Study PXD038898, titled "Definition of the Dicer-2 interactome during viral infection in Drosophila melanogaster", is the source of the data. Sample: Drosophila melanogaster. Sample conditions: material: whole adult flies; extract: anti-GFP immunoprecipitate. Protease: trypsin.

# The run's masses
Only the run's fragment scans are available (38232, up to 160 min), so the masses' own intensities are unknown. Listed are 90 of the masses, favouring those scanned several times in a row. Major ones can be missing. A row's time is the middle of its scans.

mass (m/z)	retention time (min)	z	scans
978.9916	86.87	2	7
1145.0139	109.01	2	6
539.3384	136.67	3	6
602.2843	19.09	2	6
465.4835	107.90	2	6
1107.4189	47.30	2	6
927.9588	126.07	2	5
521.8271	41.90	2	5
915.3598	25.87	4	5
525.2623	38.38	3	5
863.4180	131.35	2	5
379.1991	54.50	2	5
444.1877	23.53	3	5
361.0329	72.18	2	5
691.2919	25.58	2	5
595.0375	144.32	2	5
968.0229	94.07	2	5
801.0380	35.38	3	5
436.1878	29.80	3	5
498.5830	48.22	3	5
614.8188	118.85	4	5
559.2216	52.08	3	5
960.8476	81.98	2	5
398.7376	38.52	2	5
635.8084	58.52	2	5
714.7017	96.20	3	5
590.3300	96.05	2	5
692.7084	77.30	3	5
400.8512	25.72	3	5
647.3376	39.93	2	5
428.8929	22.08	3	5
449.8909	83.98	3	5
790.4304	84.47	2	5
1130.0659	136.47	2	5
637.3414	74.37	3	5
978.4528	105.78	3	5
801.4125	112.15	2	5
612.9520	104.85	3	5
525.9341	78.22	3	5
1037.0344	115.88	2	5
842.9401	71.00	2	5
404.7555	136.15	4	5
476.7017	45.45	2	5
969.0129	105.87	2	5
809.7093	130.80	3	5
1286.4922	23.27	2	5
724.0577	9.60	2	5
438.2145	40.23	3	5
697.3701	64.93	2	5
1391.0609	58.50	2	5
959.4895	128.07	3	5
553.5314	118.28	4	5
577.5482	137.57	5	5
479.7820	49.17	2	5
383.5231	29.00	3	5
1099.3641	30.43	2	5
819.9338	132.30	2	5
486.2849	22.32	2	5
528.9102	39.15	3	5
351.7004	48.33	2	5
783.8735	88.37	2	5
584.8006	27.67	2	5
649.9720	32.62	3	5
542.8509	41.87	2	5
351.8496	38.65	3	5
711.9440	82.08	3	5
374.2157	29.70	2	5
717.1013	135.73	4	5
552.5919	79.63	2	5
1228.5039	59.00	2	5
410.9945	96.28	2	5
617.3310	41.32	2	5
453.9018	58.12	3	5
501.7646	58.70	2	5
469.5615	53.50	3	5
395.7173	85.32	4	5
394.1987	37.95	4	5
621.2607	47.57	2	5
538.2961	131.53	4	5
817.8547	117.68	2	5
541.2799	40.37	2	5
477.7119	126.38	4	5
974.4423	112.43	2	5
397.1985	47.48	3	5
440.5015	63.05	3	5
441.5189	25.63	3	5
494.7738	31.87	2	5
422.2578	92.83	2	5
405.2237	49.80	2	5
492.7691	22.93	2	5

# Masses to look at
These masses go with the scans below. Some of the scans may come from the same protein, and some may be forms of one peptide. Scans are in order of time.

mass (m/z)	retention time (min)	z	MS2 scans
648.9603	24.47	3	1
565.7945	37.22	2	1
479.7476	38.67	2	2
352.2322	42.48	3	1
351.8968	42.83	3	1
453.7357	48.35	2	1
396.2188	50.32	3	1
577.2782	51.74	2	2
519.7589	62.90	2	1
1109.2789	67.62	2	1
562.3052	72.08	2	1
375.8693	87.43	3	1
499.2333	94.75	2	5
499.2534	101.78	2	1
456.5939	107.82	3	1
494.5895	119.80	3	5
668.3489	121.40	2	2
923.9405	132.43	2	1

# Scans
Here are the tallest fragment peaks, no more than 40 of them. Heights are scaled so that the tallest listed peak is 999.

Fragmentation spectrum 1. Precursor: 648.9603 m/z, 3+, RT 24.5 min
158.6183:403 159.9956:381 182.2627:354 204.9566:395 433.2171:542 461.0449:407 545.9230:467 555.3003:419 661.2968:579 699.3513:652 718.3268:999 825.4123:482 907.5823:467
Fragment annotation: 433.2171 is y5+, 555.3003 is b5+, 661.2968 is y9+, 699.3513 is b7+, 718.3268 is y10+
Best hit: RGINNSGPGN[Deamidated]GGGSGGGGGGGSGR isolated at M+1 - uncertain
Protein: LD24014p (Wdr33, Q9VNG2), if the peptide is right

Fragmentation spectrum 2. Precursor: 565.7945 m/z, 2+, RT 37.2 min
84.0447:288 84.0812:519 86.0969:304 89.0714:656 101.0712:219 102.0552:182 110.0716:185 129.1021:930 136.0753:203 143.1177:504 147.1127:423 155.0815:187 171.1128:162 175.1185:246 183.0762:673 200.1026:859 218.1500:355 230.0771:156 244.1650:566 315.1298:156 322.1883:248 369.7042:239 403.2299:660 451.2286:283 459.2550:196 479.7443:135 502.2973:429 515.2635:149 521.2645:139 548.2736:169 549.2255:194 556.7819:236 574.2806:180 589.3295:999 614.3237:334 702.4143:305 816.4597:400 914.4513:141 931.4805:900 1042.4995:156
Fragment annotation: 84.0447 is imm. Q-NH3, 84.0812 is imm. K-NH3, 86.0969 is imm. L/I, 101.0712 is imm. Q, 129.1021 is y1-H2O+, 147.1127 is y1+, 183.0762 is b2-NH3+, 200.1026 is b2+, 218.1500 is y2+, 230.0771 is int(DN), 315.1298 is b3+, 403.2299 is y4+, 502.2973 is y5+, 521.2645 is y10-H2O++, 589.3295 is y6+, 702.4143 is y7+, 816.4597 is y8+, 914.4513 is y9-NH3+, 931.4805 is y9+
Best hit: AQDNLSVGQAK - secure
Protein: Acetyl-CoA carboxylase, isoform A (Acc, A1Z784)

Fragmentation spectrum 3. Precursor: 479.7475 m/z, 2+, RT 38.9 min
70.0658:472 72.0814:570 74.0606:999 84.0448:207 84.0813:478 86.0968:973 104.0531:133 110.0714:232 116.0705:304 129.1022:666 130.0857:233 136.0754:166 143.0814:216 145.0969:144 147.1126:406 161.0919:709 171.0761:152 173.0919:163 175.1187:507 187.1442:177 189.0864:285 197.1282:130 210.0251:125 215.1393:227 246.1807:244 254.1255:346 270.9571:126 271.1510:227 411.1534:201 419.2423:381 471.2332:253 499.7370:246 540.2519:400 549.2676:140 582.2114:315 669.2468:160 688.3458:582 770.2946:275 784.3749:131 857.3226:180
Fragment annotation: 70.0658 is imm. P, 86.0968 is imm. L/I, 104.0531 is imm. M, 175.1187 is y1+, 254.1255 is b2-NH3+, 271.1510 is b2+, 419.2423 is y3+, 471.2332 is parent-NH3++, 540.2519 is b5+, 688.3458 is y6+, 784.3749 is b7+
Best hit: NRPGDLMR - probable
Protein: LD24014p (Wdr33, Q9VNG2)

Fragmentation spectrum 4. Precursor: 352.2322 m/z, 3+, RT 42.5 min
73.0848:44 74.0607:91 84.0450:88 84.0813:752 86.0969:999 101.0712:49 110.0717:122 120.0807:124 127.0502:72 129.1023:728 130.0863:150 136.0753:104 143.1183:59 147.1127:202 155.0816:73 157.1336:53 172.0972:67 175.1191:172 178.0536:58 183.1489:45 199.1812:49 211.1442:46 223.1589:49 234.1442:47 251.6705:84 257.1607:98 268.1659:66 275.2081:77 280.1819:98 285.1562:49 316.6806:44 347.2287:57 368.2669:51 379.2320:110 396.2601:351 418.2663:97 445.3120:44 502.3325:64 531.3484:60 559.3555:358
Fragment annotation: 74.0607 is y1++, 84.0813 is imm. K-NH3, 86.0969 is imm. L/I, 129.1023 is y1-H2O+, 130.0863 is y1-NH3+, 147.1127 is y1+, 155.0816 is int(GP), 183.1489 is int(PL-CO), 211.1442 is int(PL), 223.1589 is y4++, 251.6705 is y5++, 268.1659 is b6-NH3++, 275.2081 is y2+, 280.1819 is y6++, 285.1562 is int(GGGI), 368.2669 is a4+, 379.2320 is b4-NH3+, 396.2601 is b4+, 445.3120 is y4+, 502.3325 is y5+, 559.3555 is y6+
Best hit: KGPLVGGGIKK isolated at M+1 - secure
Protein: Translation machinery-associated protein 7 homolog (CG13364, Q9XZS3)

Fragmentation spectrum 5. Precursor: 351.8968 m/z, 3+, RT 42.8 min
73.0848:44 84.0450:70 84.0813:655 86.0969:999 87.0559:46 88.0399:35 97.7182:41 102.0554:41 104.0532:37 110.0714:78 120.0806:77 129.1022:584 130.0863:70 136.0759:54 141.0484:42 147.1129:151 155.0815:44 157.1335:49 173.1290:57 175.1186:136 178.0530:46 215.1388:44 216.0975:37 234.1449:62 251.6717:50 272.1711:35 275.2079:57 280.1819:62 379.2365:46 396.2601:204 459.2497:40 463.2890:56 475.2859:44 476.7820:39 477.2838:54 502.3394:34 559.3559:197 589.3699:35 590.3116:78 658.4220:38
Fragment annotation: 84.0813 is imm. K-NH3, 86.0969 is imm. L/I, 129.1022 is y1-H2O+, 130.0863 is y1-NH3+, 147.1129 is y1+, 155.0815 is int(GP), 251.6717 is y5++, 275.2079 is y2+, 280.1819 is y6++, 379.2365 is b4-NH3+, 396.2601 is b4+, 502.3394 is y5+, 559.3559 is y6+, 658.4220 is y7+
Best hit: KGPLVGGGIKK - secure
Protein: Translation machinery-associated protein 7 homolog (CG13364, Q9XZS3)

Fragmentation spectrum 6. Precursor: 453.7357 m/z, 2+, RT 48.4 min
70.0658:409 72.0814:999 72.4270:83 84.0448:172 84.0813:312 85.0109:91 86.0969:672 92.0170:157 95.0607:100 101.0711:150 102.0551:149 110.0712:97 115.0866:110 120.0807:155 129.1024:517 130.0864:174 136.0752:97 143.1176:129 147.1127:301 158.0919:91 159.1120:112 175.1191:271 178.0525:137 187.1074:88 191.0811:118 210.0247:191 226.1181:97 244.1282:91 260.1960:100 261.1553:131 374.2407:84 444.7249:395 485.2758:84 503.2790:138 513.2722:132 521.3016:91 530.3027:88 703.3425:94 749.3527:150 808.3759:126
Fragment annotation: 84.0448 is imm. E-H2O, 84.0813 is imm. K-NH3, 86.0969 is imm. L/I, 101.0711 is a1+, 102.0551 is imm. E, 120.0807 is imm. F, 129.1024 is y1-H2O+, 130.0864 is y1-NH3+, 147.1127 is y1+, 158.0919 is a2+, 244.1282 is y2-NH3+, 261.1553 is y2+, 374.2407 is y3+, 444.7249 is parent-H2O++, 521.3016 is y4+
Best hit: QGAEFLNK - secure
Protein: LD24014p (Wdr33, Q9VNG2)

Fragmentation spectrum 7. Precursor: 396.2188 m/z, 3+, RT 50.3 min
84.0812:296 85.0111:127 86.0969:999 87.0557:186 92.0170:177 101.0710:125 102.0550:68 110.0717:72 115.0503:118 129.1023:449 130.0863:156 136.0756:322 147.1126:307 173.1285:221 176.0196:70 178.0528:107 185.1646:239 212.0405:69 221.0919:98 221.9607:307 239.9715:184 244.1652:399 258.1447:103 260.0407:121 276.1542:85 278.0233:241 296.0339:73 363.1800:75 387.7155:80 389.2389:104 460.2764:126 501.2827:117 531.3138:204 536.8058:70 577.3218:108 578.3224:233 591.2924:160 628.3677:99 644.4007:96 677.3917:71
Fragment annotation: 84.0812 is imm. K-NH3, 86.0969 is imm. L/I, 87.0557 is a2+, 102.0550 is imm. E, 115.0503 is b2+, 129.1023 is y1-H2O+, 130.0863 is y1-NH3+, 147.1126 is y1+, 258.1447 is y2-H2O+, 276.1542 is y2+, 389.2389 is y3+, 460.2764 is y4+, 501.2827 is y9++, 531.3138 is y5+, 536.8058 is y10++, 644.4007 is y6+
Best hit: GGANDKIAALEK - secure
Protein: Succinate--CoA ligase [ADP/GDP-forming] subunit alpha, mitochondrial (Scsalpha1, Q94522)

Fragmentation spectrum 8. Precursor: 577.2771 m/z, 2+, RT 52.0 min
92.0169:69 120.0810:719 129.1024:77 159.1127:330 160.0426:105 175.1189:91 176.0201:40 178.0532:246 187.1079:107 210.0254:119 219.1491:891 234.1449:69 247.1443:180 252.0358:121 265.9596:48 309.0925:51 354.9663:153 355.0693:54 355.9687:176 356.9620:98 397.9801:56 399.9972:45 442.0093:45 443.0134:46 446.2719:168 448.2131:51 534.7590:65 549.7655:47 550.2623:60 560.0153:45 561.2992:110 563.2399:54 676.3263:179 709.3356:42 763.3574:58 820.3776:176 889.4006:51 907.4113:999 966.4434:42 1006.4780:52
Fragment annotation: 120.0810 is imm. F, 159.1127 is int(VS-CO), 175.1189 is y1+, 187.1079 is int(VS), 219.1491 is a2+, 247.1443 is b2+, 446.2719 is y4+, 561.2992 is y5+, 676.3263 is y6+, 763.3574 is y7+, 820.3776 is y8+, 889.4006 is y9-H2O+, 907.4113 is y9+, 1006.4780 is y10+
Best hit: FVSGSDDGTLR - secure
Protein: LD24014p (Wdr33, Q9VNG2)

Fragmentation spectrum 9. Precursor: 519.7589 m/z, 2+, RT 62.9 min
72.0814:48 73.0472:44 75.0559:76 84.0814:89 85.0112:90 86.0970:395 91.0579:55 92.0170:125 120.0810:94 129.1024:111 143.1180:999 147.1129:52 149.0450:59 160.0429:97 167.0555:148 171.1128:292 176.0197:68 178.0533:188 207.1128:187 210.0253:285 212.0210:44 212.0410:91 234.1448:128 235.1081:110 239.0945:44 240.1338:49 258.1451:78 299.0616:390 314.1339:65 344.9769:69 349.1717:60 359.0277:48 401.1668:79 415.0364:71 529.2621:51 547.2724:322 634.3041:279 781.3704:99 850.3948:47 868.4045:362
Fragment annotation: 84.0814 is imm. K-NH3, 86.0970 is imm. L/I, 120.0810 is imm. F, 129.1024 is y1-H2O+, 143.1180 is a2+, 147.1129 is y1+, 171.1128 is b2+, 207.1128 is int(SF-CO), 234.1448 is y2+, 235.1081 is int(SF), 240.1338 is b3-H2O+, 258.1451 is b3+, 314.1339 is int(PTD), 349.1717 is y3+, 401.1668 is int(SPTD), 529.2621 is y5-H2O+, 547.2724 is y5+, 634.3041 is y6+, 781.3704 is y7+, 850.3948 is y8-H2O+, 868.4045 is y8+
Best hit: GISFSPTDSK - secure
Protein: LD24014p (Wdr33, Q9VNG2)

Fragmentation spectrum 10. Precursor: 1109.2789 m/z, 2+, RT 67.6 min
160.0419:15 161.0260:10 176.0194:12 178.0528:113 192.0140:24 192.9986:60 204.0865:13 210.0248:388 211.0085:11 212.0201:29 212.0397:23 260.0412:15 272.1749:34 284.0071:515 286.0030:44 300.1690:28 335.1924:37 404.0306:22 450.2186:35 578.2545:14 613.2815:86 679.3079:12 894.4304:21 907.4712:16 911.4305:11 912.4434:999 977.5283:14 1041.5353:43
Fragment annotation: no ion series assigned
Best hit: not identified

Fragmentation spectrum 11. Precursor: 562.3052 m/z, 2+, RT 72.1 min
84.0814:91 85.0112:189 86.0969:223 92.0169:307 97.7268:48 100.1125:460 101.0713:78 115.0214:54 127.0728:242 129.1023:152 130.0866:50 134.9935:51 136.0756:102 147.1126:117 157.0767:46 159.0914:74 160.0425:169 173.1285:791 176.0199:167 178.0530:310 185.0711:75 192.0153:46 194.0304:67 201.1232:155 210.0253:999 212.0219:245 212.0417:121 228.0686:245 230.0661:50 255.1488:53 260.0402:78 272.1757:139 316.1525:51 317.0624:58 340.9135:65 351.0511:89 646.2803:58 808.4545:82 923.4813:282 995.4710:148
Fragment annotation: 84.0814 is imm. K-NH3, 86.0969 is imm. L/I, 129.1023 is y1-H2O+, 130.0866 is y1-NH3+, 136.0756 is imm. Y, 147.1126 is y1+, 173.1285 is a2+, 201.1232 is b2+, 316.1525 is b3+, 646.2803 is b6-H2O+, 808.4545 is y7+, 923.4813 is y8+
Best hit: TVDYNASIIK - probable
Protein: LD24014p (Wdr33, Q9VNG2)

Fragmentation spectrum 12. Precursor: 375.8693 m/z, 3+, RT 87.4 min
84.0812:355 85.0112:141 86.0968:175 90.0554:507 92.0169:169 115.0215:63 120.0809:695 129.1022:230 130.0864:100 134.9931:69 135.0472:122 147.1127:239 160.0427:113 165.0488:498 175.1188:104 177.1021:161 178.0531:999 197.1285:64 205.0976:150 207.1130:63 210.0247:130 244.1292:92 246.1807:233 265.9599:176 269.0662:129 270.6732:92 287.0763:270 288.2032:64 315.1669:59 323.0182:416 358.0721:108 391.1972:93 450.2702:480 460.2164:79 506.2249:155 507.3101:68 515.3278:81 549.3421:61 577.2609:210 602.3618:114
Fragment annotation: 84.0812 is imm. K-NH3, 120.0809 is imm. F, 129.1022 is y1-H2O+, 130.0864 is y1-NH3+, 147.1127 is y1+, 197.1285 is y3++, 244.1292 is b2+, 246.1807 is y2+, 391.1972 is b3+, 450.2702 is y4+, 506.2249 is b4+, 549.3421 is y5+, 577.2609 is b5+
Best hit: KDFDAVGFVK - secure
Protein: ADP,ATP carrier protein (sesB, Q26365)

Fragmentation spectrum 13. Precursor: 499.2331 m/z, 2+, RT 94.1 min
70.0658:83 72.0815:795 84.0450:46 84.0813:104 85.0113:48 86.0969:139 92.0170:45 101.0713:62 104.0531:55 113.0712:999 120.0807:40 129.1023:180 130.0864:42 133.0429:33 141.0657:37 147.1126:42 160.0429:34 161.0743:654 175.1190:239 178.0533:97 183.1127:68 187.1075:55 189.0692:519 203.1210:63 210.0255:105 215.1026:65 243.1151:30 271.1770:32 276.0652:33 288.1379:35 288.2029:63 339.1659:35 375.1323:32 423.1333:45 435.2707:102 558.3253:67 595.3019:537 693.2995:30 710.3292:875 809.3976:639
Fragment annotation: 72.0815 is imm. V, 86.0969 is imm. L/I, 104.0531 is imm. M, 120.0807 is imm. F, 133.0429 is imm. C(cam), 161.0743 is a2+, 175.1190 is y1+, 187.1075 is int(VD-CO), 189.0692 is b2+, 215.1026 is int(VD), 271.1770 is y2-NH3+, 276.0652 is int(DC[Carbamidomethyl]), 288.1379 is b3+, 288.2029 is y2+, 375.1323 is int(VDC[Carbamidomethyl]), 423.1333 is int(DC[Carbamidomethyl]F), 435.2707 is y3+, 595.3019 is y4+, 693.2995 is y5-NH3+, 710.3292 is y5+, 809.3976 is y6+
Best hit: GMVDC[Carbamidomethyl]FIR - secure
Protein: ADP,ATP carrier protein (sesB, Q26365)

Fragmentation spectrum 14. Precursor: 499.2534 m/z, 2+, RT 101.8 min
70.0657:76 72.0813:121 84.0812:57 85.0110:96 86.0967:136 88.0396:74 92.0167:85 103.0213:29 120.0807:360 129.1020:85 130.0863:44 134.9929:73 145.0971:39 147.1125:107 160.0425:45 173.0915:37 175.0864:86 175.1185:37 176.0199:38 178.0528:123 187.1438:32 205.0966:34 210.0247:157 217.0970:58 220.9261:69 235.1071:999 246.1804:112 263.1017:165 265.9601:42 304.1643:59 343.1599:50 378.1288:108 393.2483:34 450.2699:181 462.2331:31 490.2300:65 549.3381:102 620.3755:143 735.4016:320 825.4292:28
Relative to scan 12, this peptide measures about 128.09 Da lighter. The peaks in common include scan 12's y1+, y2+, y4+ and y5+. Moved by the same mass: scan 12's b3+ to 263.1017 (b2+ here), b4+ to 378.1288 (b3+ here).
Fragment annotation: 72.0813 is imm. V, 84.0812 is imm. K-NH3, 88.0396 is a1+, 120.0807 is imm. F, 129.1020 is y1-H2O+, 130.0863 is y1-NH3+, 147.1125 is y1+, 205.0966 is int(GF), 235.1071 is a2+, 246.1804 is y2+, 263.1017 is b2+, 304.1643 is int(VGF), 343.1599 is int(DAVG), 378.1288 is b3+, 393.2483 is y3+, 450.2699 is y4+, 549.3381 is y5+, 620.3755 is y6+, 735.4016 is y7+
Best hit: DFDAVGFVK - secure
Protein: ADP,ATP carrier protein (sesB, Q26365)

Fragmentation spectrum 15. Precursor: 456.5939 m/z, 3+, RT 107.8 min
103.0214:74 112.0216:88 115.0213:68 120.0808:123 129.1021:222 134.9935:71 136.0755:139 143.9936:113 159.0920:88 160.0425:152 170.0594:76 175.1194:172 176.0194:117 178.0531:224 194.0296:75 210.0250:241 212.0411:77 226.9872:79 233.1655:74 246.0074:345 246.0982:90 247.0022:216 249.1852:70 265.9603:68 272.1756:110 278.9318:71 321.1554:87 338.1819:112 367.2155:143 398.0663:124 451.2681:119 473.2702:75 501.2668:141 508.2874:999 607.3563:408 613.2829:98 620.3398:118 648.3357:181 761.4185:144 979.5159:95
Fragment annotation: 120.0808 is imm. F, 136.0755 is imm. Y, 175.1194 is y1+, 233.1655 is a2+, 321.1554 is y2-NH3+, 338.1819 is y2+, 451.2681 is y3+, 508.2874 is y4+, 607.3563 is y5+, 620.3398 is a6+, 648.3357 is b6+, 761.4185 is b7+, 979.5159 is y9+
Best hit: IFKSDGIVGLYR - secure
Protein: ADP,ATP carrier protein (sesB, Q26365)

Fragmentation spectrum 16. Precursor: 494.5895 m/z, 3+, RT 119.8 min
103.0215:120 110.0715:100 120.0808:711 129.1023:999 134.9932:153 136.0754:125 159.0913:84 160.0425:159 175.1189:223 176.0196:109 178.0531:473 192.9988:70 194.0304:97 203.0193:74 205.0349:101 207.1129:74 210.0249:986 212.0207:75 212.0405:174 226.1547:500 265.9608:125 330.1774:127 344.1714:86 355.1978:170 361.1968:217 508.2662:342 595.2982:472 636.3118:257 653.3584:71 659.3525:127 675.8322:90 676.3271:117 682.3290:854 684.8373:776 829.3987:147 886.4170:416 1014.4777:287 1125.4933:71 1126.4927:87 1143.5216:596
Fragment annotation: 120.0808 is imm. F, 159.0913 is imm. W, 175.1189 is y1+, 226.1547 is int(PK), 344.1714 is y2-NH3+, 355.1978 is int(PKE), 361.1968 is y2+, 508.2662 is y3+, 595.2982 is y4+, 636.3118 is y10++, 653.3584 is b6+, 675.8322 is y11-H2O++, 676.3271 is y11-NH3++, 682.3290 is y5+, 684.8373 is y11++, 829.3987 is y6+, 886.4170 is y7+, 1014.4777 is y8+, 1126.4927 is y9-NH3+, 1143.5216 is y9+
Best hit: IPKEQGFSSFWR - secure
Protein: ADP,ATP carrier protein (sesB, Q26365)

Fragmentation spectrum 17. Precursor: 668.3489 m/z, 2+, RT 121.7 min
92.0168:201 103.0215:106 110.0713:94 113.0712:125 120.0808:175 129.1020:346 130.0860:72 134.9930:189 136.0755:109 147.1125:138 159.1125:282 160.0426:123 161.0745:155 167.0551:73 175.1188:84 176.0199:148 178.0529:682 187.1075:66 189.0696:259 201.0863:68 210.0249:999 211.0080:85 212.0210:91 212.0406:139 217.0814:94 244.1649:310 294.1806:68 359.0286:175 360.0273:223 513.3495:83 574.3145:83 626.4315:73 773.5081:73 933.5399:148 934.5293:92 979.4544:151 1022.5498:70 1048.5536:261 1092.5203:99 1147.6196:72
Compared with scan 13, the neutral mass is about 338.23 Da heavier. Recurring here: scan 13's b2+. Moved by the same mass: scan 13's y1+ to 513.3495 (y4+ here), y2+ to 626.4315 (y5+ here), y3+ to 773.5081 (y6+ here), y4+ to 933.5399 (y7+ here), y5+ to 1048.5536 (y8+ here).
Fragment annotation: 120.0808 is imm. F, 129.1020 is y1-H2O+, 130.0860 is y1-NH3+, 147.1125 is y1+, 161.0745 is a2+, 189.0696 is b2+, 244.1649 is y2+, 513.3495 is y4+, 574.3145 is y9++, 626.4315 is y5+, 773.5081 is y6+, 933.5399 is y7+, 979.4544 is b8+, 1048.5536 is y8+, 1092.5203 is b9+, 1147.6196 is y9+
Best hit: GMVDC[Carbamidomethyl]FIRIPK - secure
Protein: ADP,ATP carrier protein (sesB, Q26365)

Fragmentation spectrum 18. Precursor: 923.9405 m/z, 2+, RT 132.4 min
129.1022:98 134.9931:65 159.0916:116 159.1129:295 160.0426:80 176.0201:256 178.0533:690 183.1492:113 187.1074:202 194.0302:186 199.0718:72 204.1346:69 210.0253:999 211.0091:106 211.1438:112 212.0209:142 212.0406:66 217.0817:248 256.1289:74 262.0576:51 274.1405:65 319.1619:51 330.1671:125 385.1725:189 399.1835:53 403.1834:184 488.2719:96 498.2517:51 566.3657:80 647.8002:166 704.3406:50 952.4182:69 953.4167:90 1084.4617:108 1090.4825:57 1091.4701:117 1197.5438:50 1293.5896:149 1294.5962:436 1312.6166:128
Fragment annotation: no ion series assigned
Best hit: no peptide assigned

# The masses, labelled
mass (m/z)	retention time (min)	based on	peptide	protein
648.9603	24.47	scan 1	RGINNSGPGN[Deamidated]GGGSGGGGGGGSGR isolated at M+1 (uncertain)	Wdr33, if the peptide is right
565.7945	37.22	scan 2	AQDNLSVGQAK	Acc
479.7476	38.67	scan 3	NRPGDLMR	Wdr33
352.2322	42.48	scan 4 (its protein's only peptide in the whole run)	KGPLVGGGIKK isolated at M+1	CG13364 (rests on one peptide)
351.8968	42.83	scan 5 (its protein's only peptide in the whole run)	KGPLVGGGIKK	CG13364 (rests on one peptide)
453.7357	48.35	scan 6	QGAEFLNK	Wdr33
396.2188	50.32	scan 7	GGANDKIAALEK	Scsalpha1
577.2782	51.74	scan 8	FVSGSDDGTLR	Wdr33
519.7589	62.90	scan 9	GISFSPTDSK	Wdr33
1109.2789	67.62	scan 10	not assigned	-
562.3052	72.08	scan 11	TVDYNASIIK	Wdr33
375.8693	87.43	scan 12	KDFDAVGFVK	sesB
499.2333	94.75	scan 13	GMVDC[Carbamidomethyl]FIR	sesB
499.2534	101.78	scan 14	DFDAVGFVK	sesB
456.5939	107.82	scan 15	IFKSDGIVGLYR	sesB
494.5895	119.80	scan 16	IPKEQGFSSFWR	sesB
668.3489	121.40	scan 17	GMVDC[Carbamidomethyl]FIRIPK	sesB
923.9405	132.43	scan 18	not assigned	-

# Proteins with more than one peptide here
- Scans 3, 6, 8, 9 and 11: 5 peptides of LD24014p (Wdr33, Q9VNG2). These scans cover residues 83-92, 234-254, 432-439 and 601-608 of its 807 residues. Scan 1 may belong here too.
- Scans 12, 13, 14, 15, 16 and 17: 6 peptides of ADP,ATP carrier protein (sesB, Q26365). These scans cover residues 16-25, 68-87 and 178-189 of its 312 residues.